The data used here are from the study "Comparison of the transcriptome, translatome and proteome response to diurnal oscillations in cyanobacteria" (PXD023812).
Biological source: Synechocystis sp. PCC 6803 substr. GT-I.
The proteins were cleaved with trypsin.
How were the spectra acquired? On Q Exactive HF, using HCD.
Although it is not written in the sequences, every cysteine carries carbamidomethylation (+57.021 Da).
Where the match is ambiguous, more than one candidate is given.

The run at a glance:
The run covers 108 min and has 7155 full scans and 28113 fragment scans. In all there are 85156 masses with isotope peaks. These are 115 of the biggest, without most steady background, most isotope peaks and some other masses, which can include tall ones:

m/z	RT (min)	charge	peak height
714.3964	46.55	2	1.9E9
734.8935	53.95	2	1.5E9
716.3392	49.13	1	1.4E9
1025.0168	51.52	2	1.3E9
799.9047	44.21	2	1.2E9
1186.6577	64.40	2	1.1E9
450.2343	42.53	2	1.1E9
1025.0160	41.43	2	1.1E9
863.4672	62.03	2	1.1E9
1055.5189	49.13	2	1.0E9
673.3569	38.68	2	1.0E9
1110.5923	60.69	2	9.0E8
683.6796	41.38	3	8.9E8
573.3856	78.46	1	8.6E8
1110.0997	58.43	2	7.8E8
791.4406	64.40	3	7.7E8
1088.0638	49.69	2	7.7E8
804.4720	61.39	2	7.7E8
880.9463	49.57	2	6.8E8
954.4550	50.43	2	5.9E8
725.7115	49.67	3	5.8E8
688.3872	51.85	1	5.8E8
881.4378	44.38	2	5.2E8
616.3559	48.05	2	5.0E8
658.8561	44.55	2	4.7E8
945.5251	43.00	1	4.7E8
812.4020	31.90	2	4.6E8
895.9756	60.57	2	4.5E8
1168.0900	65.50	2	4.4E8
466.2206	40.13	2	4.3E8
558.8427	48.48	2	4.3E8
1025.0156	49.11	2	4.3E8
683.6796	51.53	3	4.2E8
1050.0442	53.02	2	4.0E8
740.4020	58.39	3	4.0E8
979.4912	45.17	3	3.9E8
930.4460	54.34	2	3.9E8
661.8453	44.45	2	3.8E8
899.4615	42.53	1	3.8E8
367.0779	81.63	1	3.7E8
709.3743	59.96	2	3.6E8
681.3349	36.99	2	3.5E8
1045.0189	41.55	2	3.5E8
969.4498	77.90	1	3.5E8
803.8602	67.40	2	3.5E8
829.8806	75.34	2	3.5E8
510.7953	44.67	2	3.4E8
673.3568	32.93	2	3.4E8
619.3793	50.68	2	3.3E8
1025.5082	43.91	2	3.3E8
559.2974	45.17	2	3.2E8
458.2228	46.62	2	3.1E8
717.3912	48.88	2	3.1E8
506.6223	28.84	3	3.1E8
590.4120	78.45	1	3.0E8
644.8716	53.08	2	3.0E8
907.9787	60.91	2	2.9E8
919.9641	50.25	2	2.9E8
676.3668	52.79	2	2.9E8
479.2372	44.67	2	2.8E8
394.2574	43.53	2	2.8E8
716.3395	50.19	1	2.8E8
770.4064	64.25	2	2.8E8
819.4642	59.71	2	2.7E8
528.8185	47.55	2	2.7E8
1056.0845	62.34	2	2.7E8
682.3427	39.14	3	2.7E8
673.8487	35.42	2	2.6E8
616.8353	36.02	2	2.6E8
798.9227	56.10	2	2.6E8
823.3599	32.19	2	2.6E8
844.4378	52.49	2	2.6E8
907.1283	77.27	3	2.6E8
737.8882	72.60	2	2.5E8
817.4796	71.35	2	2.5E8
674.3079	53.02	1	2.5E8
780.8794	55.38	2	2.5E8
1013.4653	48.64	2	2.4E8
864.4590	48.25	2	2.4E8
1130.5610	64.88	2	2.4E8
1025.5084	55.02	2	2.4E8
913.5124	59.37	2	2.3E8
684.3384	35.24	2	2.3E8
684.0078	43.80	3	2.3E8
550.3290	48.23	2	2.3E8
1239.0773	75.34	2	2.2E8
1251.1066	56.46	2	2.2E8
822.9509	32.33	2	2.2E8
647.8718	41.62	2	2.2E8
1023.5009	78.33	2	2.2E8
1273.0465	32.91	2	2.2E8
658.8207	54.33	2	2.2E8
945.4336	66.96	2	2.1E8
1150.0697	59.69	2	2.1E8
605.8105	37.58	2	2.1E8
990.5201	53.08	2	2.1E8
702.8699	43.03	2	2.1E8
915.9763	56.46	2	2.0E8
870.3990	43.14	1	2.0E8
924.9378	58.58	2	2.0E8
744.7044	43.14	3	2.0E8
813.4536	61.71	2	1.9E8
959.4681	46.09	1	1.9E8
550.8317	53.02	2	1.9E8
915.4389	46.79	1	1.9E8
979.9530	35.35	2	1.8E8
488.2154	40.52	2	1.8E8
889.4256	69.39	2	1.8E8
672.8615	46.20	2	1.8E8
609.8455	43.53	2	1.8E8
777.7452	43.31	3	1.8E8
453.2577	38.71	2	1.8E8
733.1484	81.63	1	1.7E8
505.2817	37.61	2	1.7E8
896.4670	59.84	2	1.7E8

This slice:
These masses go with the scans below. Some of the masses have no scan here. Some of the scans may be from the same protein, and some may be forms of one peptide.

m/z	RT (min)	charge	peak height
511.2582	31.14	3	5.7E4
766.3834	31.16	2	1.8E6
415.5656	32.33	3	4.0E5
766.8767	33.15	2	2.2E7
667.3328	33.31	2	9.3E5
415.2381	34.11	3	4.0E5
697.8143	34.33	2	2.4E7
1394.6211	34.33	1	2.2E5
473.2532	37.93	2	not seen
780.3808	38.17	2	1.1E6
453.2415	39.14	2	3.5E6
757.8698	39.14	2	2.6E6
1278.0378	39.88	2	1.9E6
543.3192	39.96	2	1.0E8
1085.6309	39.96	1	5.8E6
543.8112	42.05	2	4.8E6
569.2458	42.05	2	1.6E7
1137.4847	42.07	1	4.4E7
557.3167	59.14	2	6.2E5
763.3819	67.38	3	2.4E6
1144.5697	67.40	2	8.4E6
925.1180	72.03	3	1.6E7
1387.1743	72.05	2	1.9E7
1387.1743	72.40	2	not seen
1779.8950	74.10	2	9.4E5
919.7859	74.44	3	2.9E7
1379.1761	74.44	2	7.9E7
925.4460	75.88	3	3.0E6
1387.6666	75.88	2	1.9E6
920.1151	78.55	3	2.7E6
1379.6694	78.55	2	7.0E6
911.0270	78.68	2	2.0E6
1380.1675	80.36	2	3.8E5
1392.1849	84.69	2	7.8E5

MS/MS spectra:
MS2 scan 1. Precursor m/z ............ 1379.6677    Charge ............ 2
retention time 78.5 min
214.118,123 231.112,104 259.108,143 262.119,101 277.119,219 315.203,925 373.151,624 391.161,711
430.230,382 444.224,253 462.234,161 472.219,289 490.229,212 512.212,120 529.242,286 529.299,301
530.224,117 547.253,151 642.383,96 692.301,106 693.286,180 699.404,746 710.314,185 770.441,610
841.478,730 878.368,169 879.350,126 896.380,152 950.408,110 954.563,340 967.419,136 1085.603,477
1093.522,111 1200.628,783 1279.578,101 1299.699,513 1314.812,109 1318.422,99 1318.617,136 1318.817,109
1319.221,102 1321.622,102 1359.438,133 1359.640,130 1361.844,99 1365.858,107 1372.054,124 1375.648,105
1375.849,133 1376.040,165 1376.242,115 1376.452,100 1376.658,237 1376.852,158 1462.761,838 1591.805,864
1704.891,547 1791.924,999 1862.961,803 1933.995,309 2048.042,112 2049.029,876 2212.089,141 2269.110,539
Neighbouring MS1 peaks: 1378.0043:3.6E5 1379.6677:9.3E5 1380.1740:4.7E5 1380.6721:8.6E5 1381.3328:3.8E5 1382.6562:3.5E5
Annotated peaks: {"315.203": "y3", "430.230": "y4", "529.299": "y5", "642.383": "y6", "699.404": "y7", "770.441": "y8", "841.478": "y9", "954.563": "y10", "1085.603": "y11", "1200.628": "y12", "1299.699": "y13", "1462.761": "y14", "1591.805": "y15", "1704.891": "y16", "1791.924": "y17", "1862.961": "y18", "1933.995": "y19", "2049.029": "y20", "2212.089": "y21", "2269.110": "y22", "277.119": "b2", "391.161": "b3", "490.229": "b4", "547.253": "b5", "710.314": "b6", "896.380": "b8", "967.419": "b9", "259.108": "b2-18", "373.151": "b3-18", "472.219": "b4-18", "529.242": "b5-18", "530.224": "b5-17", "692.301": "b6-18", "693.286": "b6-17", "878.368": "b8-18", "879.350": "b8-17", "462.234": "a4", "214.118": "internal-NV", "262.119": "internal-FN"}
Leading candidate: EFNVGYN[Deamidated]AASLEYVDMLAAGIVDPAK
Reliability: 98%

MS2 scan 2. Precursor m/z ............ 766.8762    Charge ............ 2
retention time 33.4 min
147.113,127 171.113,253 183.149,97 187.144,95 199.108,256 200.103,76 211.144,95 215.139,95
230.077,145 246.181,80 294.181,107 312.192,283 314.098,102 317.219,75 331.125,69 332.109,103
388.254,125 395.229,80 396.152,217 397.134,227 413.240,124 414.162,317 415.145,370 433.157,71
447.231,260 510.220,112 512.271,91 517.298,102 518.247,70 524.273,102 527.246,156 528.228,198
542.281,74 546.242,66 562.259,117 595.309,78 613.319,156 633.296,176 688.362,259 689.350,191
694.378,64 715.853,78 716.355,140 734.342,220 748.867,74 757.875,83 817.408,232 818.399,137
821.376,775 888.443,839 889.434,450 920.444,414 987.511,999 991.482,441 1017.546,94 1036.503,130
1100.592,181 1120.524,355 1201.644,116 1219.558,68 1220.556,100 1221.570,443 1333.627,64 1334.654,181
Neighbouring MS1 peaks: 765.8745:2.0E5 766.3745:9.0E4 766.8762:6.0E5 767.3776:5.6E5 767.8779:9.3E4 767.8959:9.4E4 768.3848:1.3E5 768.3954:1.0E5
Annotated peaks: {"147.113": "y1", "246.181": "y2", "317.219": "y3", "388.254": "y4", "517.298": "y5", "688.362": "y7", "817.408": "y8", "888.443": "y9", "987.511": "y10", "1100.592": "y11", "1201.644": "y12", "332.109": "b3", "433.157": "b4", "546.242": "b5", "314.098": "b3-18", "415.145": "b4-18", "528.228": "b5-18", "518.247": "a5", "757.875": "precursor-18^2+", "413.240": "internal-IVAE"}
Leading candidate: DN[Deamidated]TTIVAEGNEAAVK
Reliability: 80%

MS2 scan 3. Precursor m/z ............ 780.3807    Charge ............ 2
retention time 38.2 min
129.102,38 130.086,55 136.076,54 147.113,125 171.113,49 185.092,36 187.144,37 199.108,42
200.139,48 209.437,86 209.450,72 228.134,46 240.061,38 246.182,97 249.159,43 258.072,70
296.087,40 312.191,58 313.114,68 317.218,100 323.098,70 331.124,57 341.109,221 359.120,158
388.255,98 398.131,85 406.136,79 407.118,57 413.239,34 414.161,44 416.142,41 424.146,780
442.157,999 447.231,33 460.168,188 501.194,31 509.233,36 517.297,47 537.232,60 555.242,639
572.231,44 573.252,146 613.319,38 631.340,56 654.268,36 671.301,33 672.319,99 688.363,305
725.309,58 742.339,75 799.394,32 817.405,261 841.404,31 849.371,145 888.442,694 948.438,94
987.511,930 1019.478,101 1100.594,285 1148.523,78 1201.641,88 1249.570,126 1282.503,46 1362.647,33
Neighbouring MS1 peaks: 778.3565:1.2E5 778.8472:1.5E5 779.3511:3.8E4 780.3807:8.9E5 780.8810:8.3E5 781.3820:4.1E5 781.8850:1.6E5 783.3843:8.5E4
Annotated peaks: {"147.113": "y1", "246.182": "y2", "317.218": "y3", "388.255": "y4", "517.297": "y5", "631.340": "y6", "688.363": "y7", "817.405": "y8", "888.442": "y9", "987.511": "y10", "1100.594": "y11", "1201.641": "y12", "258.072": "b2", "359.120": "b3", "460.168": "b4", "573.252": "b5", "672.319": "b6", "129.102": "y1-18", "130.086": "y1-17", "799.394": "y8-18", "240.061": "b2-18", "341.109": "b3-18", "442.157": "b4-18", "555.242": "b5-18", "331.124": "a3", "171.113": "internal-VA", "413.239": "internal-IVAE"}
Leading candidate: [Formyl]-DNTTIVAEGNEAAVK
Reliability: 90%

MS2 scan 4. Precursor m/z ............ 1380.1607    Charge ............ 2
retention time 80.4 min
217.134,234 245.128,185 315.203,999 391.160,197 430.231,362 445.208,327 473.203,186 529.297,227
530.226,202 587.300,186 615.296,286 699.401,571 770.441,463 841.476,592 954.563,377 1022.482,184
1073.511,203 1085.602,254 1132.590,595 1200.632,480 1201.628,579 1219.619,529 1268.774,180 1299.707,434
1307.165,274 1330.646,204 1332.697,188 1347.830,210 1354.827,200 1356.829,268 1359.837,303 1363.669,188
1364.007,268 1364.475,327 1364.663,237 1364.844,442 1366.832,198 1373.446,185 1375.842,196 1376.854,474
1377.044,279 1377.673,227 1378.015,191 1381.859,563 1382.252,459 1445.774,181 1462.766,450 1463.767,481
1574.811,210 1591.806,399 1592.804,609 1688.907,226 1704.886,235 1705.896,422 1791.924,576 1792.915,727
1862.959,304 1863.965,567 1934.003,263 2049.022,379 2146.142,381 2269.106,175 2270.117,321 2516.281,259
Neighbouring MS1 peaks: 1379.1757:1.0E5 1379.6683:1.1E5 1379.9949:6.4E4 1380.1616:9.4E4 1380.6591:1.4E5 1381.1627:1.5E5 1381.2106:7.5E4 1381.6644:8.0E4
Compared with scan 1, the neutral mass is about 0.99 Da heavier. The peaks in common include scan 1's y14, y15, y16, y17, y18, y19, y20 and y22.
Annotated peaks: {"315.203": "y3", "430.231": "y4", "529.297": "y5", "699.401": "y7", "770.441": "y8", "841.476": "y9", "954.563": "y10", "1085.602": "y11", "1200.632": "y12", "1299.707": "y13", "1462.766": "y14", "1591.806": "y15", "1704.886": "y16", "1791.924": "y17", "1862.959": "y18", "1934.003": "y19", "2049.022": "y20", "2269.106": "y22", "473.203": "b4-18", "530.226": "b5-18", "1201.628": "y12 M+1", "1463.767": "y14 M+1", "1592.804": "y15 M+1", "1705.896": "y16 M+1", "1792.915": "y17 M+1", "1863.965": "y18 M+1", "2270.117": "y22 M+1"}
Leading candidate: EFN[Deamidated]VGYN[Deamidated]AASLEYVDMLAAGIVDPAK
Reliability: 70%

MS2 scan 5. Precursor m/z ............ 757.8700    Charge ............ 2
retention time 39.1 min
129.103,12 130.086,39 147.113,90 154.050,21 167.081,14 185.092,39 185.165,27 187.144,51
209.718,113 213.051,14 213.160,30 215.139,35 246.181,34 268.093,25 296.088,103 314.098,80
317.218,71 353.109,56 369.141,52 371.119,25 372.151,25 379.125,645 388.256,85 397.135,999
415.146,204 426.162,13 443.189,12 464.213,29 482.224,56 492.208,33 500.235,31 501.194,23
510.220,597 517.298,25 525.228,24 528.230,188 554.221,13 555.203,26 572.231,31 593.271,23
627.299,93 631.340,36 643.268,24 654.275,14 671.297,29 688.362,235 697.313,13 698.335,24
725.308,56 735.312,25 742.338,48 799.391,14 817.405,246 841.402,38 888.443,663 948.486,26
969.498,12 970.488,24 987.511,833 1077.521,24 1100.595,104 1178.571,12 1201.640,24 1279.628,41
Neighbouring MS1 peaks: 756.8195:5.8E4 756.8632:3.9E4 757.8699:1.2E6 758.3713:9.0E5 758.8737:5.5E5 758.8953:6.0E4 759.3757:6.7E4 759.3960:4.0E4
Against scan 3, this peptide measures about 45.02 Da lighter. Recurring here: that scan's y5, y6, y7, y8, y9, y10, y11 and y12. Shifted by that mass: that scan's b2 to 213.051, b3 to 314.098, b4 to 415.146, b5 to 528.230, b6 to 627.299.
Annotated peaks: {"147.113": "y1", "246.181": "y2", "317.218": "y3", "388.256": "y4", "517.298": "y5", "631.340": "y6", "688.362": "y7", "817.405": "y8", "888.443": "y9", "987.511": "y10", "1100.595": "y11", "1201.640": "y12", "213.051": "b2", "314.098": "b3", "415.146": "b4", "528.230": "b5", "627.299": "b6", "698.335": "b7", "129.103": "y1-18", "130.086": "y1-17", "799.391": "y8-18", "969.498": "y10-18", "970.488": "y10-17", "296.088": "b3-18", "397.135": "b4-18", "510.220": "b5-18", "500.235": "a5", "185.165": "internal-IV-28", "187.144": "internal-TI-28", "213.160": "internal-IV", "215.139": "internal-TI", "372.151": "internal-AEGN"}
Leading candidate: DN[Ammonia-loss]TTIVAEGNEAAVK
Reliability: 70%

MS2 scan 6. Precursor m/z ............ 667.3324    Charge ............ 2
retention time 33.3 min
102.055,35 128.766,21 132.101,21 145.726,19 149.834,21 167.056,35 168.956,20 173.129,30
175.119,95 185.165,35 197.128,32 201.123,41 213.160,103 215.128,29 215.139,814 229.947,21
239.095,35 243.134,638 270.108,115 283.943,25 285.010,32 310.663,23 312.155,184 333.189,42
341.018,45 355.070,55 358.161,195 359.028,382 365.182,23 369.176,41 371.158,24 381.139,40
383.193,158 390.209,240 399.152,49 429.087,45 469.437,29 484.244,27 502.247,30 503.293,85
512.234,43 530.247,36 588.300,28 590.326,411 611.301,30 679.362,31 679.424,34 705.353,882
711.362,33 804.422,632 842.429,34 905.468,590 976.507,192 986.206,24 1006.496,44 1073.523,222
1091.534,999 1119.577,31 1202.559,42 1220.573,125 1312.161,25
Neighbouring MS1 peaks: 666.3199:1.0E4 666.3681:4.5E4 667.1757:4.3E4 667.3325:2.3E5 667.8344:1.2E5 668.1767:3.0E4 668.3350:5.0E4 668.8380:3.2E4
Annotated peaks: {"175.119": "y1", "333.189": "y3", "390.209": "y4", "503.293": "y5", "590.326": "y6", "705.353": "y7", "804.422": "y8", "905.468": "y9", "976.507": "y10", "1091.534": "y11", "1220.573": "y12", "243.134": "b2", "358.161": "b3", "530.247": "b5", "1073.523": "y11-18", "1202.559": "y12-18", "512.234": "b5-18", "611.301": "b6-18", "215.139": "a2", "502.247": "a5", "173.129": "internal-TV-28", "201.123": "internal-TV", "102.055": "imm. E"}
Leading candidate: LES[Formyl]ATVDSLGSAR
Reliability: 90%

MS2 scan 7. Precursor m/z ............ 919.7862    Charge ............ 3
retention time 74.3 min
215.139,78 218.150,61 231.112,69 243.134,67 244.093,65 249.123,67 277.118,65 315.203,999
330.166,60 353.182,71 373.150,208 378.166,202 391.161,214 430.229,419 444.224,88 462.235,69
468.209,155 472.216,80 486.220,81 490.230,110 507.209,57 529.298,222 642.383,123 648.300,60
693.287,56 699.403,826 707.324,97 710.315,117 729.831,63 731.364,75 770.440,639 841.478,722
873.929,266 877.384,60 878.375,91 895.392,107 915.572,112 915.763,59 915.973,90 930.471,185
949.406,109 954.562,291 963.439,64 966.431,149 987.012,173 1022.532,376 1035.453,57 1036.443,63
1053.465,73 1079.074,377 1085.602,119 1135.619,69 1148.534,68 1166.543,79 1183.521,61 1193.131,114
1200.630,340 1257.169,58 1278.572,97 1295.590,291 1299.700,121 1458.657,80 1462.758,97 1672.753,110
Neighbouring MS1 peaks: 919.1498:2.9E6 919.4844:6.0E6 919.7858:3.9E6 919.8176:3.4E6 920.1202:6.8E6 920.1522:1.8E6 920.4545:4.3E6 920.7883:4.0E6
Relative to scan 1, this peptide measures about 0.98 Da lighter. The peaks in common include that scan's y7, y8, y9, y10, y11, y12, y13 and y14. Shifted by that mass: that scan's b8 to 895.392, b9 to 966.431.
Annotated peaks: {"218.150": "y2", "315.203": "y3", "430.229": "y4", "529.298": "y5", "642.383": "y6", "699.403": "y7", "770.440": "y8", "841.478": "y9", "954.562": "y10", "1085.602": "y11", "1200.630": "y12", "1299.700": "y13", "1462.758": "y14", "277.118": "b2", "391.161": "b3", "490.230": "b4", "710.315": "b6", "895.392": "b8", "966.431": "b9", "1053.465": "b10", "1166.543": "b11", "1295.590": "b12", "1458.657": "b13", "1672.753": "b15", "373.150": "b3-18", "472.216": "b4-18", "693.287": "b6-17", "877.384": "b8-18", "878.375": "b8-17", "949.406": "b9-17", "1035.453": "b10-18", "1036.443": "b10-17", "1148.534": "b11-18", "1278.572": "b12-17", "249.123": "a2", "462.235": "a4", "215.139": "internal-LE-28", "243.134": "internal-LE", "330.166": "internal-SLE", "378.166": "internal-YVD", "507.209": "internal-EYVD"}
Leading candidate: EFNVGYNAASLEYVDMLAAGIVDPAK
Reliability: 99%

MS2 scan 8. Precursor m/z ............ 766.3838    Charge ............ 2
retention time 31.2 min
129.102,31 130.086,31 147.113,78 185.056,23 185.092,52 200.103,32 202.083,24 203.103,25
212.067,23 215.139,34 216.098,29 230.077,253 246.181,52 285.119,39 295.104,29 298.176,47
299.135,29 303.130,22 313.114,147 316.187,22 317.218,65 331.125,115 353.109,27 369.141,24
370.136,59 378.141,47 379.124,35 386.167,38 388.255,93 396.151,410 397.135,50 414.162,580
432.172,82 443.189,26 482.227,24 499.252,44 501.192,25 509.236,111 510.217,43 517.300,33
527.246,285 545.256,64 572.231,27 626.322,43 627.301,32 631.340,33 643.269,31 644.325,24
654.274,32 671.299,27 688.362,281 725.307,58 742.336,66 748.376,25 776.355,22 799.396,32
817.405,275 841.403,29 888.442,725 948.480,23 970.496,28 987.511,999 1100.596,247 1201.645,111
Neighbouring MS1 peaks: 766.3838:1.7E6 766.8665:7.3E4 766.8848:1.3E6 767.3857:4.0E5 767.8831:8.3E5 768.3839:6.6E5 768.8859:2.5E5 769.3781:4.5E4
Relative to scan 3, this peptide measures about 27.99 Da lighter. The peaks in common include that scan's y5, y6, y7, y8, y9, y10, y11 and y12. Shifted by that mass: that scan's b2 to 230.077, b3 to 331.125, b4 to 432.172, b5 to 545.256, b6 to 644.325.
Annotated peaks: {"147.113": "y1", "246.181": "y2", "317.218": "y3", "388.255": "y4", "517.300": "y5", "631.340": "y6", "688.362": "y7", "817.405": "y8", "888.442": "y9", "987.511": "y10", "1100.596": "y11", "1201.645": "y12", "230.077": "b2", "331.125": "b3", "432.172": "b4", "545.256": "b5", "644.325": "b6", "129.102": "y1-18", "130.086": "y1-17", "799.396": "y8-18", "212.067": "b2-18", "313.114": "b3-18", "414.162": "b4-18", "527.246": "b5-18", "627.301": "b6-17", "202.083": "a2", "303.130": "a3", "185.092": "internal-TT-18", "203.103": "internal-TT", "215.139": "internal-TI", "216.098": "internal-NT", "298.176": "internal-TTI-18", "316.187": "internal-TTI", "386.167": "internal-NEAA"}
Leading candidate: DNTTIVAEGNEAAVK
Reliability: 99%

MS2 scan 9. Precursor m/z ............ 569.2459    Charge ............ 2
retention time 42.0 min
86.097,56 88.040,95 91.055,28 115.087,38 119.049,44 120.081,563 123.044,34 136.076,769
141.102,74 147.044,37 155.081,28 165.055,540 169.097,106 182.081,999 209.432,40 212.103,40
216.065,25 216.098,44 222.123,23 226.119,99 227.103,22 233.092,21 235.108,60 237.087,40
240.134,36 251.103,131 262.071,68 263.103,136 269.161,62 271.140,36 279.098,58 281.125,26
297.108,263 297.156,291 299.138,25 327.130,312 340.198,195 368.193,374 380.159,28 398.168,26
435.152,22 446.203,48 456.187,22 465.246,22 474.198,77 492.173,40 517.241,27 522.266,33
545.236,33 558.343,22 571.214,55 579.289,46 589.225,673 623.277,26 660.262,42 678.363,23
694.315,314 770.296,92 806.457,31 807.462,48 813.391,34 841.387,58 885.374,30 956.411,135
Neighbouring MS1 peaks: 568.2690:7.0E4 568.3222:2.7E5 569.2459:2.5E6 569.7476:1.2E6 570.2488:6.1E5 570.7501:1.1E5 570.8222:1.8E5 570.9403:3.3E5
Annotated peaks: {"182.081": "y1", "297.108": "y2", "770.296": "y7", "169.097": "b2", "240.134": "b3", "297.156": "b4", "368.193": "b5", "465.246": "b6", "522.266": "b7", "579.289": "b8", "694.315": "b9", "841.387": "b10", "956.411": "b11", "279.098": "y2-18", "222.123": "b3-18", "141.102": "a2", "269.161": "a4", "340.198": "a5", "813.391": "a10", "155.081": "internal-PG", "212.103": "internal-PGG", "226.119": "internal-PAG", "235.108": "internal-DF-28", "263.103": "internal-DF", "327.130": "internal-PGGD", "435.152": "internal-GDFD", "474.198": "internal-PGGDF", "589.225": "internal-PGGDFD", "88.040": "imm. D", "120.081": "imm. F", "136.076": "imm. Y"}
Leading candidate: APAGAPGGDFDY
Reliability: 99%

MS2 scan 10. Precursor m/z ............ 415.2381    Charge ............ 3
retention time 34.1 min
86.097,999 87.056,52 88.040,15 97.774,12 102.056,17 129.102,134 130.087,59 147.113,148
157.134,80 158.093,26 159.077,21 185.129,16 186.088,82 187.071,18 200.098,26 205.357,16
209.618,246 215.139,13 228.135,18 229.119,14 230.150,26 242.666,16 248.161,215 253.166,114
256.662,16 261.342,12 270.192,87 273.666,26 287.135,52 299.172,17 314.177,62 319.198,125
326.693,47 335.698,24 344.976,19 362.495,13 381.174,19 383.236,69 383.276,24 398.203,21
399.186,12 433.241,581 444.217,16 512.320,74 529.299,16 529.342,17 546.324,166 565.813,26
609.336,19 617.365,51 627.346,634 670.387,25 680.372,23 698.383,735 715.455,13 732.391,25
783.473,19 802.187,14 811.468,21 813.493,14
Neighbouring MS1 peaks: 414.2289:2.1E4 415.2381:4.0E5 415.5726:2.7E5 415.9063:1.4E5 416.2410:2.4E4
Annotated peaks: {"147.113": "y1", "248.161": "y2", "319.198": "y3", "433.241": "y4", "546.324": "y5", "273.666": "y5^2+", "617.365": "y6", "732.391": "y7", "565.813": "y10^2+", "270.192": "b2", "383.276": "b3", "512.320": "b4", "256.662": "b4^2+", "627.346": "b5", "314.177": "b5^2+", "698.383": "b6", "811.468": "b7", "129.102": "y1-18", "130.087": "y1-17", "230.150": "y2-18", "529.299": "y5-17", "253.166": "b2-17", "609.336": "b5-18", "680.372": "b6-18", "670.387": "a6", "783.473": "a7", "157.134": "internal-AL-28", "158.093": "internal-NA-28", "159.077": "internal-DA-28", "185.129": "internal-AL", "186.088": "internal-NA", "187.071": "internal-DA", "228.135": "internal-LN", "287.135": "internal-NAT", "299.172": "internal-ALN", "86.097": "imm. L/I", "87.056": "imm. N", "88.040": "imm. D", "102.056": "imm. E"}
Leading candidate: LRIEDALNATK
Reliability: 50%
Runners-up: LRLEDAINATK, probability 50%
The I/L forms fit the peaks equally well.

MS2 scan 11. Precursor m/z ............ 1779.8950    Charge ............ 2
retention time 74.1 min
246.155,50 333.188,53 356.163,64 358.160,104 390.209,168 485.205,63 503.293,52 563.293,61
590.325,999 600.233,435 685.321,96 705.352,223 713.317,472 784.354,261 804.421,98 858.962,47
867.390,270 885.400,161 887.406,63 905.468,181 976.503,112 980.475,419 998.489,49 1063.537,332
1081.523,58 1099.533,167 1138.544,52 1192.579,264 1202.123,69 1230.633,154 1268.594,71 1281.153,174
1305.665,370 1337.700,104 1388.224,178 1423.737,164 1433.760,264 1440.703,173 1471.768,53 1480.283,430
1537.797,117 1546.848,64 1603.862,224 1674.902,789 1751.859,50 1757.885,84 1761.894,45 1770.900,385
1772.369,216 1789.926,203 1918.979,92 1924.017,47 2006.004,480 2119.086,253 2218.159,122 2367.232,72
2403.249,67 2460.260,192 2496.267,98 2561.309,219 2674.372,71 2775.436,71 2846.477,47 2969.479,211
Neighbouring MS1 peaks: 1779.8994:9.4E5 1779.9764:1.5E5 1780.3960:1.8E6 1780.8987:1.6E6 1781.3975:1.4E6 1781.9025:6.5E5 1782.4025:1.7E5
Compared with scan 6, the neutral mass is about 2225.13 Da heavier. Recurring here: scan 6's y3, y4, y5, y6, y7, y8, y9 and y10.
Annotated peaks: {"246.155": "y2", "333.188": "y3", "390.209": "y4", "503.293": "y5", "590.325": "y6", "705.352": "y7", "804.421": "y8", "905.468": "y9", "976.503": "y10", "1063.537": "y11", "1192.579": "y12", "1305.665": "y13", "1433.760": "y14", "1546.848": "y15", "1603.862": "y16", "1674.902": "y17", "1789.926": "y18", "1918.979": "y19", "2006.004": "y20", "2119.086": "y21", "2218.159": "y22", "2403.249": "y24", "1202.123": "y24^2+", "2460.260": "y25", "1230.633": "y25^2+", "2561.309": "y26", "1281.153": "y26^2+", "2674.372": "y27", "1337.700": "y27^2+", "2775.436": "y28", "1388.224": "y28^2+", "2846.477": "y29", "1423.737": "y29^2+", "1480.283": "y30^2+", "1537.797": "y31^2+", "356.163": "b3", "485.205": "b4", "600.233": "b5", "713.317": "b6", "784.354": "b7", "885.400": "b8", "998.489": "b9", "1099.533": "b10", "1440.703": "b14", "2496.267": "b24", "2969.479": "b29", "1471.768": "y30-17^2+", "867.390": "b8-18", "980.475": "b9-18", "1081.523": "b10-18", "1138.544": "b11-18", "1751.859": "b17-18", "685.321": "a6", "1770.900": "precursor-18^2+", "358.160": "internal-LED"}
Leading candidate: [Gln->pyro-Glu]-QMLEDIATLTGGQVISEDAGLKLESATVDSLGSAR
Reliability: 99%

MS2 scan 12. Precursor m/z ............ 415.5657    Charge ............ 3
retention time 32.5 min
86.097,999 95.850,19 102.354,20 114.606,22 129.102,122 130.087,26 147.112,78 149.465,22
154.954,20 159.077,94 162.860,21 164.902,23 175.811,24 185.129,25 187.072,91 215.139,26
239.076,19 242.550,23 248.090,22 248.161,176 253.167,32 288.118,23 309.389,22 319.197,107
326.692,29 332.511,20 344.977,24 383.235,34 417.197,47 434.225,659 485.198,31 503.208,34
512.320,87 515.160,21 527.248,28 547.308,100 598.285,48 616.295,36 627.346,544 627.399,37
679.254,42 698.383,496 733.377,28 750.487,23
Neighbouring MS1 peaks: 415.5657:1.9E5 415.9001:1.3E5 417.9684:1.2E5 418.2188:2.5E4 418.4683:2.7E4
Annotated peaks: {"147.112": "y1", "248.161": "y2", "319.197": "y3", "434.225": "y4", "547.308": "y5", "733.377": "y7", "512.320": "b4", "627.346": "b5", "698.383": "b6", "129.102": "y1-18", "130.087": "y1-17", "417.197": "y4-17", "253.167": "b2-17", "159.077": "internal-DA-28", "185.129": "internal-AL", "187.072": "internal-DA", "288.118": "internal-N[Deamidated]AT", "86.097": "imm. L/I"}
Leading candidate: LRIEDALN[Deamidated]ATK
Reliability: 50%
Runners-up: LRLEDAIN[Deamidated]ATK, probability 50%
The I/L forms fit the peaks equally well.

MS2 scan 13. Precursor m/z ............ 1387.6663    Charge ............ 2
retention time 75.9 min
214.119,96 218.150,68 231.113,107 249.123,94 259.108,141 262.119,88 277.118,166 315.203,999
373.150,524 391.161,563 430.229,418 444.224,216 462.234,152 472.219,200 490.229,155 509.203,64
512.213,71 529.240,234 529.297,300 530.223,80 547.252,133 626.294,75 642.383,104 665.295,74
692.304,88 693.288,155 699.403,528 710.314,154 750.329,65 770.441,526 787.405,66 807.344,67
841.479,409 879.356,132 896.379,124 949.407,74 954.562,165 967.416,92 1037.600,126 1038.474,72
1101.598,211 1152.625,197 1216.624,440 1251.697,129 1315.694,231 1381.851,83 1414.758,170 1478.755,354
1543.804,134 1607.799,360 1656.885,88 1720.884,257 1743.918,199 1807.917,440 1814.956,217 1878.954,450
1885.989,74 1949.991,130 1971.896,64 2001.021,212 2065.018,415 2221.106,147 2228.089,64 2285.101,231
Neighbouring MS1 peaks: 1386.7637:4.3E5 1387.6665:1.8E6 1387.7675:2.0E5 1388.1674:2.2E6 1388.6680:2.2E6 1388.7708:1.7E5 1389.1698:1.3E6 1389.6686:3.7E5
Against scan 1, this peptide measures about 16.00 Da heavier. Recurring here: scan 1's y3, y4, y5, y6, y7, y8, y9 and y10. Moved by the same mass: that scan's y11 to 1101.598, y12 to 1216.624, y13 to 1315.694, y14 to 1478.755, y15 to 1607.799.
Annotated peaks: {"218.150": "y2", "315.203": "y3", "430.229": "y4", "529.297": "y5", "642.383": "y6", "699.403": "y7", "770.441": "y8", "841.479": "y9", "954.562": "y10", "1101.598": "y11", "1216.624": "y12", "1315.694": "y13", "1478.755": "y14", "1607.799": "y15", "1720.884": "y16", "1807.917": "y17", "1878.954": "y18", "1949.991": "y19", "2065.018": "y20", "2228.089": "y21", "2285.101": "y22", "277.118": "b2", "391.161": "b3", "490.229": "b4", "547.252": "b5", "710.314": "b6", "896.379": "b8", "967.416": "b9", "1037.600": "y11-64", "1152.625": "y12-64", "1251.697": "y13-64", "1414.758": "y14-64", "1543.804": "y15-64", "1656.885": "y16-64", "1743.918": "y17-64", "1814.956": "y18-64", "1885.989": "y19-64", "2001.021": "y20-64", "2221.106": "y22-64", "259.108": "b2-18", "373.150": "b3-18", "472.219": "b4-18", "529.240": "b5-18", "530.223": "b5-17", "692.304": "b6-18", "693.288": "b6-17", "879.356": "b8-17", "949.407": "b9-18", "249.123": "a2", "462.234": "a4", "214.119": "internal-NV", "262.119": "internal-FN"}
Leading candidate: EFNVGYN[Deamidated]AASLEYVDM[Oxidation]LAAGIVDPAK
Reliability: 99%

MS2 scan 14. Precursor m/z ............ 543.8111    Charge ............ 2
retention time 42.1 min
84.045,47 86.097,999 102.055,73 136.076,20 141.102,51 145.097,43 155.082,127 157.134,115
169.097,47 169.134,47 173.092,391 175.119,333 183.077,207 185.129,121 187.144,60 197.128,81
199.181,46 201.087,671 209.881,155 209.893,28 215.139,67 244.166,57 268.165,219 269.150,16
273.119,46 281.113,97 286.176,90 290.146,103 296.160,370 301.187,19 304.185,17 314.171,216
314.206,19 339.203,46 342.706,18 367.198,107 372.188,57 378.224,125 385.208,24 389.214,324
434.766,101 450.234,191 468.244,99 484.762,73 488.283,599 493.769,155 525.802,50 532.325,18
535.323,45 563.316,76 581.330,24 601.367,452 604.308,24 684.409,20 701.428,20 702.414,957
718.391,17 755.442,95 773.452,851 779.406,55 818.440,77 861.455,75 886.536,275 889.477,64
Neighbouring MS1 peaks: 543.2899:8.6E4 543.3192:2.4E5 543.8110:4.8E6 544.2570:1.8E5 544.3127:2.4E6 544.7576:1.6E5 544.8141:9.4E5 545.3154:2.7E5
Annotated peaks: {"175.119": "y1", "290.146": "y2", "389.214": "y3", "488.283": "y4", "601.367": "y5", "301.187": "y5^2+", "702.414": "y6", "773.452": "y7", "886.536": "y8", "201.087": "b2", "314.171": "b3", "385.208": "b4", "273.119": "y2-17", "372.188": "y3-17", "684.409": "y6-18", "342.706": "y6-18^2+", "755.442": "y7-18", "378.224": "y7-18^2+", "434.766": "y8-18^2+", "183.077": "b2-18", "296.160": "b3-18", "367.198": "b4-18", "468.244": "b5-18", "581.330": "b6-18", "102.055": "a1", "173.092": "a2", "286.176": "a3", "157.134": "internal-AL-28", "185.129": "internal-AL", "187.144": "internal-TL-28", "197.128": "internal-TL-18", "215.139": "internal-TL", "314.206": "internal-TLV", "84.045": "imm. E-18", "86.097": "imm. L/I"}
Leading candidate: EALATLVVN[Deamidated]R
Reliability: 99%

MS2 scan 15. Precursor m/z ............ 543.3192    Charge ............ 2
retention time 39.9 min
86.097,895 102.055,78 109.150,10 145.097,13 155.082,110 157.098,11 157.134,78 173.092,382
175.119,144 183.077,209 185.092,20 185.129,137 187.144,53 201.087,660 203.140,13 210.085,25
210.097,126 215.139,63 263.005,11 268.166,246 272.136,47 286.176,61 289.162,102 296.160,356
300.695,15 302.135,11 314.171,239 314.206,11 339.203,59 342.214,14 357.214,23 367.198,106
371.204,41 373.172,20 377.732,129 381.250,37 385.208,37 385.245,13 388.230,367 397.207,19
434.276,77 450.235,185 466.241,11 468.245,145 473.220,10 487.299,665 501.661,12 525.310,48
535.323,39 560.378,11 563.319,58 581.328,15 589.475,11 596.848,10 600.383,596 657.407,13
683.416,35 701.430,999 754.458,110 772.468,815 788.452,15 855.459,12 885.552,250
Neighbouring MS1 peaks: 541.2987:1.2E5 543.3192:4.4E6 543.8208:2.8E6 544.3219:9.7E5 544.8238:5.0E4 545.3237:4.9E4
Compared with scan 14, the neutral mass is about 0.98 Da lighter. The peaks in common include scan 14's b2, b3, b4 and y1. Shifted by that mass, divided by the ion's charge: scan 14's y2 to 289.162, y3 to 388.230, y4 to 487.299, y5 to 600.383, y5^2+ to 300.695.
Annotated peaks: {"175.119": "y1", "289.162": "y2", "388.230": "y3", "487.299": "y4", "600.383": "y5", "300.695": "y5^2+", "701.430": "y6", "772.468": "y7", "885.552": "y8", "201.087": "b2", "314.171": "b3", "385.208": "b4", "272.136": "y2-17", "371.204": "y3-17", "683.416": "y6-18", "342.214": "y6-18^2+", "754.458": "y7-18", "377.732": "y7-18^2+", "434.276": "y8-18^2+", "183.077": "b2-18", "296.160": "b3-18", "367.198": "b4-18", "468.245": "b5-18", "581.328": "b6-18", "102.055": "a1", "173.092": "a2", "286.176": "a3", "357.214": "a4", "157.134": "internal-AL-28", "185.129": "internal-AL", "187.144": "internal-TL-28", "215.139": "internal-TL", "314.206": "internal-TLV", "385.245": "internal-ATLV", "86.097": "imm. L/I"}
Leading candidate: EALATLVVNR
Reliability: 99%

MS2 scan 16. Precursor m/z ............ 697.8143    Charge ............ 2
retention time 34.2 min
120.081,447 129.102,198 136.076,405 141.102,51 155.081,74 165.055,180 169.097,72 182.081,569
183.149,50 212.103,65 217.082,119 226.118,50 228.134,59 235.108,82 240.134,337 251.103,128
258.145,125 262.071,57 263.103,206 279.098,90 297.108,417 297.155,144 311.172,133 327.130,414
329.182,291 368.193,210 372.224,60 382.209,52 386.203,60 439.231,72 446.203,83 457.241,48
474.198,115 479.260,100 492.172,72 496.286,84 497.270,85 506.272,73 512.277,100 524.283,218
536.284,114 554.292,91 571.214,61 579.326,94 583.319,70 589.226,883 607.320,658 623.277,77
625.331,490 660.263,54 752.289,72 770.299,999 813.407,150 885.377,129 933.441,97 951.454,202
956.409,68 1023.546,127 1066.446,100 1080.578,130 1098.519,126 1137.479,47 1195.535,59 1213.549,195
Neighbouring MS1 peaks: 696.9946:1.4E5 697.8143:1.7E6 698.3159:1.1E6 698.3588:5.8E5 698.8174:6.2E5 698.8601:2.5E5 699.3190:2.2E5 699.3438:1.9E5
Against scan 9, the neutral mass is about 257.14 Da heavier. Recurring here: that scan's y1, y2 and y7. Moved by the same mass: scan 9's b3 to 497.270 (b5 here), b4 to 554.292 (b6 here), b5 to 625.331 (b7 here), b9 to 951.454 (b11 here), b10 to 1098.519 (b12 here).
Annotated peaks: {"182.081": "y1", "297.108": "y2", "770.299": "y7", "1066.446": "y11", "1137.479": "y12", "258.145": "b2", "329.182": "b3", "497.270": "b5", "554.292": "b6", "625.331": "b7", "951.454": "b11", "1098.519": "b12", "1213.549": "b13", "279.098": "y2-18", "752.289": "y7-18", "240.134": "b2-18", "311.172": "b3-18", "479.260": "b5-18", "536.284": "b6-18", "607.320": "b7-18", "933.441": "b11-18", "1195.535": "b13-18", "141.102": "internal-AP-28", "155.081": "internal-PG", "169.097": "internal-AP", "212.103": "internal-PGG", "226.118": "internal-PAG", "235.108": "internal-DF-28", "263.103": "internal-DF", "297.155": "internal-APAG", "327.130": "internal-PGGD", "474.198": "internal-PGGDF", "589.226": "internal-PGGDFD", "120.081": "imm. F", "136.076": "imm. Y"}
Leading candidate: EKAPAGAPGGDFDY
Reliability: 99%

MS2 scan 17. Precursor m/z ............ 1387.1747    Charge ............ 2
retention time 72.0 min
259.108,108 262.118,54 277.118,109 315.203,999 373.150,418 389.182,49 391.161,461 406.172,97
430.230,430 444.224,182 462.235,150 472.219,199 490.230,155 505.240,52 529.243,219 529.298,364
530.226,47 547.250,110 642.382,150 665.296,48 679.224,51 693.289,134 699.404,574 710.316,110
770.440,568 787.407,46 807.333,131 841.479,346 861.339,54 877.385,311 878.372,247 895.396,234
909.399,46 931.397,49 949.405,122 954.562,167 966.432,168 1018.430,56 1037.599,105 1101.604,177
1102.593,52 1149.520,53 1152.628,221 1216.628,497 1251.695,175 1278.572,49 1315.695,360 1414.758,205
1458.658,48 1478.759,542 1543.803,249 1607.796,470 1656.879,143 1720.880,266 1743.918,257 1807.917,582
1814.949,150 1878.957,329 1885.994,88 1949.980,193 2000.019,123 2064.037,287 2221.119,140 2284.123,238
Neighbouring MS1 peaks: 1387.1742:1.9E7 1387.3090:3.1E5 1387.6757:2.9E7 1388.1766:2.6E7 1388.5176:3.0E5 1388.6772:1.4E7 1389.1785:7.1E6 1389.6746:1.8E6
Relative to scan 13, this peptide measures about 0.98 Da lighter. Recurring here: scan 13's y12, y13, y14, y15, y16, y17, y18 and y19. Shifted by that mass: scan 13's b8 to 895.396, b9 to 966.432, y20 to 2064.037, y22 to 2284.123.
Annotated peaks: {"315.203": "y3", "430.230": "y4", "529.298": "y5", "642.382": "y6", "699.404": "y7", "770.440": "y8", "841.479": "y9", "954.562": "y10", "1101.604": "y11", "1216.628": "y12", "1315.695": "y13", "1478.759": "y14", "1607.796": "y15", "1720.880": "y16", "1807.917": "y17", "1878.957": "y18", "1949.980": "y19", "2064.037": "y20", "2284.123": "y22", "277.118": "b2", "391.161": "b3", "490.230": "b4", "547.250": "b5", "710.316": "b6", "895.396": "b8", "966.432": "b9", "1458.658": "b13", "1037.599": "y11-64", "1152.628": "y12-64", "1251.695": "y13-64", "1414.758": "y14-64", "1543.803": "y15-64", "1656.879": "y16-64", "1743.918": "y17-64", "1814.949": "y18-64", "1885.994": "y19-64", "259.108": "b2-18", "373.150": "b3-18", "472.219": "b4-18", "529.243": "b5-18", "530.226": "b5-17", "693.289": "b6-17", "807.333": "b7-17", "877.385": "b8-18", "878.372": "b8-17", "949.405": "b9-17", "1149.520": "b11-17", "1278.572": "b12-17", "462.235": "a4", "262.118": "internal-FN", "406.172": "internal-GYNA"}
Leading candidate: EFNVGYNAASLEYVDM[Oxidation]LAAGIVDPAK
Reliability: 99%

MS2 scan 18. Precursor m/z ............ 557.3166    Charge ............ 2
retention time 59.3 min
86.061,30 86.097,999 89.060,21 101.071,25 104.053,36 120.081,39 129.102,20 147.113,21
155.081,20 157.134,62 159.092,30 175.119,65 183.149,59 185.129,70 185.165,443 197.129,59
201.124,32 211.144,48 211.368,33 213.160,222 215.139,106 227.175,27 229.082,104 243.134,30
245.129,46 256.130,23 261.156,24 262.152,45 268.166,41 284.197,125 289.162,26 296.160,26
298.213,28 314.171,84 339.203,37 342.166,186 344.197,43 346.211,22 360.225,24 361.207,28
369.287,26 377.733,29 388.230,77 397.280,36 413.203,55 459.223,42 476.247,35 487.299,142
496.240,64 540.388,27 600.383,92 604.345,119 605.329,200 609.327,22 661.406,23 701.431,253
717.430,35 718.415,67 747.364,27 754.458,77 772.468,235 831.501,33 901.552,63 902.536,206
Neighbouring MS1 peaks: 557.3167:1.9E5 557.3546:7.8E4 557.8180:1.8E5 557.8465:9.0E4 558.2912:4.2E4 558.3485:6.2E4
Against scan 15, the neutral mass is about 27.99 Da heavier. Shared peaks include that scan's y1, y2, y3, y4, y5, y6 and y7. Shifted by that mass: scan 15's b2 to 229.082, b3 to 342.166, b4 to 413.203.
Annotated peaks: {"175.119": "y1", "289.162": "y2", "388.230": "y3", "487.299": "y4", "600.383": "y5", "701.431": "y6", "772.468": "y7", "229.082": "b2", "342.166": "b3", "413.203": "b4", "754.458": "y7-18", "377.733": "y7-18^2+", "496.240": "b5-18", "609.327": "b6-18", "314.171": "a3", "157.134": "internal-AL-28", "185.129": "internal-AL", "185.165": "internal-LV-28", "197.129": "internal-TL-18", "213.160": "internal-LV", "215.139": "internal-TL", "86.097": "imm. L/I"}
Leading candidate: [Formyl]-EALATLVVNR
Reliability: 90%

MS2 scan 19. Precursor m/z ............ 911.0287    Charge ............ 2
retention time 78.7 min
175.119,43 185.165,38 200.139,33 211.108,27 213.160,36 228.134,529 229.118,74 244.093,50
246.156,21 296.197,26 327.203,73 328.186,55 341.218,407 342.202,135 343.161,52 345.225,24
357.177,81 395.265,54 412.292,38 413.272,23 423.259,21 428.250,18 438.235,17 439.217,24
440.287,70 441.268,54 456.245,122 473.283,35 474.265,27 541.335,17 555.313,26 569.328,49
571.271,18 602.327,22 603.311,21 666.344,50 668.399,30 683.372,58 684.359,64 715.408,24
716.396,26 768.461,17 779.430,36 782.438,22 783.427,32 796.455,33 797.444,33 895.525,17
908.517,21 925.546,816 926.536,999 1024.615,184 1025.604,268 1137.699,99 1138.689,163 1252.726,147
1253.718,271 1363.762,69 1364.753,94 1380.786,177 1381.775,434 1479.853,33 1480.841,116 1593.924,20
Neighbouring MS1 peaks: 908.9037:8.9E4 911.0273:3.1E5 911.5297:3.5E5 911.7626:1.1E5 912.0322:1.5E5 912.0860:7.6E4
Annotated peaks: {"175.119": "y1", "246.156": "y2", "345.225": "y3", "473.283": "y4", "602.327": "y5", "715.408": "y6", "925.546": "y8", "1024.615": "y9", "1137.699": "y10", "1252.726": "y11", "1381.775": "y12", "1480.841": "y13", "1593.924": "y14", "228.134": "b2", "341.218": "b3", "440.287": "b4", "569.328": "b5", "684.359": "b6", "797.444": "b7", "908.517": "y8-17", "1363.762": "y12-18", "1364.753": "y12-17", "211.108": "b2-17", "423.259": "b4-17", "666.344": "b6-18", "779.430": "b7-18", "200.139": "a2", "412.292": "a4", "541.335": "a5", "185.165": "internal-LV-28", "213.160": "internal-LV", "229.118": "internal-VQ[Deamidated]", "327.203": "internal-NLV", "328.186": "internal-DLV", "342.202": "internal-LVQ[Deamidated]", "357.177": "internal-EQV", "456.245": "internal-NLVQ[Deamidated]"}
Leading candidate: INLVQ[Deamidated]DLVPILEQVAR
Reliability: 75%
Runners-up: INLVQDLVPILEQ[Deamidated]VAR, probability 20%
The site of the modification is ambiguous.

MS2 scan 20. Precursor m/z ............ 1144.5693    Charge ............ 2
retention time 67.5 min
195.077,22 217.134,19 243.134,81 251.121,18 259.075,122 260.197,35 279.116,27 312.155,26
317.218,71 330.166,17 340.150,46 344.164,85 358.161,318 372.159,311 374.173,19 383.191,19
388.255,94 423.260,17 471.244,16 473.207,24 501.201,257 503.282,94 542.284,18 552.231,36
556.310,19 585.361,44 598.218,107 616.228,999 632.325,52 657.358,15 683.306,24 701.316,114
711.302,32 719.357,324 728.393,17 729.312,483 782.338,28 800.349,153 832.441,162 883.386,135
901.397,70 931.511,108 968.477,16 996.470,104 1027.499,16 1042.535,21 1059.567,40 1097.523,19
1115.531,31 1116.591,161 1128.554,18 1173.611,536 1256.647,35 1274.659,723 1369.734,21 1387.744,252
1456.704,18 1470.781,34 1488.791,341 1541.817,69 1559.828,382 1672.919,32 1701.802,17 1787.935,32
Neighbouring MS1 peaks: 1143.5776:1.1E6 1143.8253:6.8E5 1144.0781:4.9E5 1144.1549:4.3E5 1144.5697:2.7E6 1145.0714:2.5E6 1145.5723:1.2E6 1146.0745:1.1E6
Annotated peaks: {"260.197": "y2", "317.218": "y3", "388.255": "y4", "503.282": "y5", "632.325": "y6", "719.357": "y7", "832.441": "y8", "931.511": "y9", "1059.567": "y10", "1116.591": "y11", "1173.611": "y12", "1274.659": "y13", "1387.744": "y14", "1488.791": "y15", "1559.828": "y16", "1672.919": "y17", "1787.935": "y18", "259.075": "b2", "372.159": "b3", "501.201": "b4", "616.228": "b5", "729.312": "b6", "800.349": "b7", "901.397": "b8", "1115.531": "b10", "1456.704": "b14", "1042.535": "y10-17", "1256.647": "y13-18", "1369.734": "y14-18", "1470.781": "y15-18", "1541.817": "y16-18", "195.077": "b2-64", "552.231": "b5-64", "598.218": "b5-18", "711.302": "b6-18", "782.338": "b7-18", "883.386": "b8-18", "996.470": "b9-18", "1097.523": "b10-18", "344.164": "a3", "473.207": "a4", "701.316": "a6", "243.134": "internal-LE", "312.155": "internal-ISE-18", "330.166": "internal-ISE", "340.150": "internal-LED-18", "358.161": "internal-LED", "471.244": "internal-LEDI"}
Leading candidate: [Gln->pyro-Glu]-QM[Oxidation]LEDIATLTGGQVISEDAGLK
Reliability: 99%

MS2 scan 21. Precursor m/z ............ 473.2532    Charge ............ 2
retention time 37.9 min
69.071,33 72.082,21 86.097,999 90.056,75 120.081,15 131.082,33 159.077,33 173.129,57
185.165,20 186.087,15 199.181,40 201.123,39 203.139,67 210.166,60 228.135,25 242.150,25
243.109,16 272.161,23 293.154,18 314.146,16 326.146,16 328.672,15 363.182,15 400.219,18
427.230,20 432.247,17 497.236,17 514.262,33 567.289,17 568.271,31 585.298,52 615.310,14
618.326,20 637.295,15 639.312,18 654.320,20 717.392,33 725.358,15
Annotated peaks: {"90.056": "y1", "203.139": "y2", "432.247": "y5", "159.077": "b2", "272.161": "b3", "400.219": "b4", "514.262": "b5", "585.298": "b6", "497.236": "b5-17", "567.289": "b6-18", "568.271": "b6-17", "639.312": "b7-17", "725.358": "b8-18", "131.082": "a2", "173.129": "internal-SI-28", "186.087": "internal-NA", "201.123": "internal-SI", "242.150": "internal-LQ", "243.109": "internal-QN", "314.146": "internal-QNA", "427.230": "internal-ALQN", "86.097": "imm. L/I"}
Leading candidate: SALQNAASIA
Reliability: 99%

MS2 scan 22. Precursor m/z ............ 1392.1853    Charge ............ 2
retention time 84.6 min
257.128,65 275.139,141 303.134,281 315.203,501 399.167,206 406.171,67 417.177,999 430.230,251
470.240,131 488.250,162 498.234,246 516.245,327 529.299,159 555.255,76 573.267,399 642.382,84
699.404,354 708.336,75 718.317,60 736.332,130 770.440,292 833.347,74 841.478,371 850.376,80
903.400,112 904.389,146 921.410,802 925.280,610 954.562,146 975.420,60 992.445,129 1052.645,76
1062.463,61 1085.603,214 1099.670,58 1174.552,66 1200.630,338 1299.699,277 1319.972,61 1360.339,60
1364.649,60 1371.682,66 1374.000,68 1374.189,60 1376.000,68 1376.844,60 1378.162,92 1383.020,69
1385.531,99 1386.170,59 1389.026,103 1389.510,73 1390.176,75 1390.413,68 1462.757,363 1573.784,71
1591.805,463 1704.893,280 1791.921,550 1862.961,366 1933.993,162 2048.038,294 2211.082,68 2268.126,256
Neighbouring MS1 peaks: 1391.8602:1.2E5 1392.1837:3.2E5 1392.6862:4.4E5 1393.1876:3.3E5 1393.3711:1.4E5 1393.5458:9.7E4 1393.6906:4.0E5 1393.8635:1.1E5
Against scan 7, this peptide measures about 26.02 Da heavier. Shared peaks include that scan's y7, y8, y9, y10, y11, y12, y13 and y14. Moved by the same mass: scan 7's b2 to 303.134, b3 to 417.177, b4 to 516.245, b6 to 736.332, b8 to 921.410.
Annotated peaks: {"315.203": "y3", "430.230": "y4", "529.299": "y5", "642.382": "y6", "699.404": "y7", "770.440": "y8", "841.478": "y9", "954.562": "y10", "1085.603": "y11", "1200.630": "y12", "1299.699": "y13", "1462.757": "y14", "1591.805": "y15", "1704.893": "y16", "1791.921": "y17", "1862.961": "y18", "1933.993": "y19", "2048.038": "y20", "2268.126": "y22", "303.134": "b2", "417.177": "b3", "516.245": "b4", "573.267": "b5", "736.332": "b6", "850.376": "b7", "921.410": "b8", "992.445": "b9", "1573.784": "y15-18", "399.167": "b3-18", "498.234": "b4-18", "555.255": "b5-18", "718.317": "b6-18", "833.347": "b7-17", "903.400": "b8-18", "904.389": "b8-17", "975.420": "b9-17", "1062.463": "b10-17", "1174.552": "b11-18", "275.139": "a2", "488.250": "a4", "708.336": "a6", "406.171": "internal-GYNA"}
Leading candidate: [Delta:H(2)C(2)]-EFNVGYNAASLEYVDMLAAGIVDPAK
Reliability: 80%

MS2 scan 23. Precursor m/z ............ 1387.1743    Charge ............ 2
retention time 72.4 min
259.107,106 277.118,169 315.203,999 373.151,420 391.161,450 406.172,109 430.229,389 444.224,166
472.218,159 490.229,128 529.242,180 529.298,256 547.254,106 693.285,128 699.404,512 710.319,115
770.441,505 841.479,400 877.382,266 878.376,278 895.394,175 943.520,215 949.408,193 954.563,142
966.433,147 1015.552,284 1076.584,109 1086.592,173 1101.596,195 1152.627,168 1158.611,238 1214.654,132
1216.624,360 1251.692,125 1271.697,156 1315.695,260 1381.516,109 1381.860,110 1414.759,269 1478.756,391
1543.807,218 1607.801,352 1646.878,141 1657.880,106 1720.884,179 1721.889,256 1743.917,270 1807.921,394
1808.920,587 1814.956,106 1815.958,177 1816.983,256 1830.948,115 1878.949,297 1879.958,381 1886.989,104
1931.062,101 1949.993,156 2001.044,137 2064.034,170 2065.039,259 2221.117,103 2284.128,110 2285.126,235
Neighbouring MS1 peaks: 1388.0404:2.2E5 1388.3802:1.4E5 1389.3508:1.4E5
Same precursor as scan 17 and at about the same time. Shared peaks include scan 17's y14, y15, y16, y17, y18, y19, y20 and y22.
Annotated peaks: {"315.203": "y3", "430.229": "y4", "529.298": "y5", "699.404": "y7", "770.441": "y8", "841.479": "y9", "954.563": "y10", "1101.596": "y11", "1216.624": "y12", "1315.695": "y13", "1478.756": "y14", "1607.801": "y15", "1720.884": "y16", "1807.921": "y17", "1878.949": "y18", "1949.993": "y19", "2064.034": "y20", "2284.128": "y22", "277.118": "b2", "391.161": "b3", "490.229": "b4", "547.254": "b5", "710.319": "b6", "895.394": "b8", "966.433": "b9", "1152.627": "y12-64", "1251.692": "y13-64", "1414.759": "y14-64", "1543.807": "y15-64", "1743.917": "y17-64", "1814.956": "y18-64", "259.107": "b2-18", "373.151": "b3-18", "472.218": "b4-18", "529.242": "b5-18", "693.285": "b6-17", "877.382": "b8-18", "878.376": "b8-17", "949.408": "b9-17", "406.172": "internal-GYNA", "1721.889": "y16 M+1", "1808.920": "y17 M+1", "1815.958": "y18-64 M+1", "1879.958": "y18 M+1", "2065.039": "y20 M+1", "2285.126": "y22 M+1"}
Leading candidate: EFNVGYNAASLEYVDM[Oxidation]LAAGIVDPAK
Reliability: 99%

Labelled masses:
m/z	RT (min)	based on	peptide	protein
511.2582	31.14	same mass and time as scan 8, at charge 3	DNTTIVAEGNEAAVK	groEL1
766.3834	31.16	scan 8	DNTTIVAEGNEAAVK	groEL1
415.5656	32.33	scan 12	LRIEDALN[Deamidated]ATK (I or L uncertain)	groEL1 (or a close relative)
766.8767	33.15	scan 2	DN[Deamidated]TTIVAEGNEAAVK (uncertain)	groEL1, if the peptide is right
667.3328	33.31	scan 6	LES[Formyl]ATVDSLGSAR	groEL1
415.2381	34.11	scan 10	LRIEDALNATK (I or L uncertain)	groEL1 (or a close relative)
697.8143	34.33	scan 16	EKAPAGAPGGDFDY	groEL1
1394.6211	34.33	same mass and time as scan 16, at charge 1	EKAPAGAPGGDFDY	groEL1
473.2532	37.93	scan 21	SALQNAASIA	groEL1 (or a close relative)
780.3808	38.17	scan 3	[Formyl]-DNTTIVAEGNEAAVK	groEL1
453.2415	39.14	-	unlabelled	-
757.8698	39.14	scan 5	DN[Ammonia-loss]TTIVAEGNEAAVK (uncertain)	groEL1, if the peptide is right
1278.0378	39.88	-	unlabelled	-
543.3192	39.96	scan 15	EALATLVVNR	groEL1
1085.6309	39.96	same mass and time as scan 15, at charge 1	EALATLVVNR	groEL1
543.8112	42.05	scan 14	EALATLVVN[Deamidated]R	groEL1
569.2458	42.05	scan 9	APAGAPGGDFDY	groEL1
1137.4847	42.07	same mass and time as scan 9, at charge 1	APAGAPGGDFDY	groEL1
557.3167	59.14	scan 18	[Formyl]-EALATLVVNR	groEL1
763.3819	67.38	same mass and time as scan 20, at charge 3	[Gln->pyro-Glu]-QM[Oxidation]LEDIATLTGGQVISEDAGLK	groEL1
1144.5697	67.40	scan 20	[Gln->pyro-Glu]-QM[Oxidation]LEDIATLTGGQVISEDAGLK	groEL1
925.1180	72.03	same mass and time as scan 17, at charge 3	EFNVGYNAASLEYVDM[Oxidation]LAAGIVDPAK	groEL1
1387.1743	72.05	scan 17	EFNVGYNAASLEYVDM[Oxidation]LAAGIVDPAK	groEL1
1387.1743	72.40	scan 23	EFNVGYNAASLEYVDM[Oxidation]LAAGIVDPAK	groEL1
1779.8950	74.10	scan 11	[Gln->pyro-Glu]-QMLEDIATLTGGQVISEDAGLKLESATVDSLGSAR	groEL1
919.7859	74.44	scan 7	EFNVGYNAASLEYVDMLAAGIVDPAK	groEL1
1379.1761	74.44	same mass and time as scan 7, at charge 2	EFNVGYNAASLEYVDMLAAGIVDPAK	groEL1
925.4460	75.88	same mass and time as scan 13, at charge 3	EFNVGYN[Deamidated]AASLEYVDM[Oxidation]LAAGIVDPAK	groEL1
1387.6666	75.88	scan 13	EFNVGYN[Deamidated]AASLEYVDM[Oxidation]LAAGIVDPAK	groEL1
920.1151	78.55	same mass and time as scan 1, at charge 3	EFNVGYN[Deamidated]AASLEYVDMLAAGIVDPAK	groEL1
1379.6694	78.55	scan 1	EFNVGYN[Deamidated]AASLEYVDMLAAGIVDPAK	groEL1
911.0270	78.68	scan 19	INLVQ[Deamidated]DLVPILEQVAR (site uncertain)	groEL1
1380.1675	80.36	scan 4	EFN[Deamidated]VGYN[Deamidated]AASLEYVDMLAAGIVDPAK (uncertain)	groEL1, if the peptide is right
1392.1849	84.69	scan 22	[Delta:H(2)C(2)]-EFNVGYNAASLEYVDMLAAGIVDPAK (uncertain)	groEL1, if the peptide is right

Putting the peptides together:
- Scans 1, 3, 6, 7, 8, 9, 10, 11, 12, 13, 14, 15, 16, 17, 18, 19, 20, 21 and 23: 11 peptides of Chaperonin GroEL 1 (groEL1, Q05972). These scans cover residues 226-241, 256-265, 286-320, 327-341, 392-402, 473-498, 502-511 and 528-541 of its 541 residues. 2 of the peptides could also come from a close relative. Scans 2, 4, 5 and 22 may belong here too.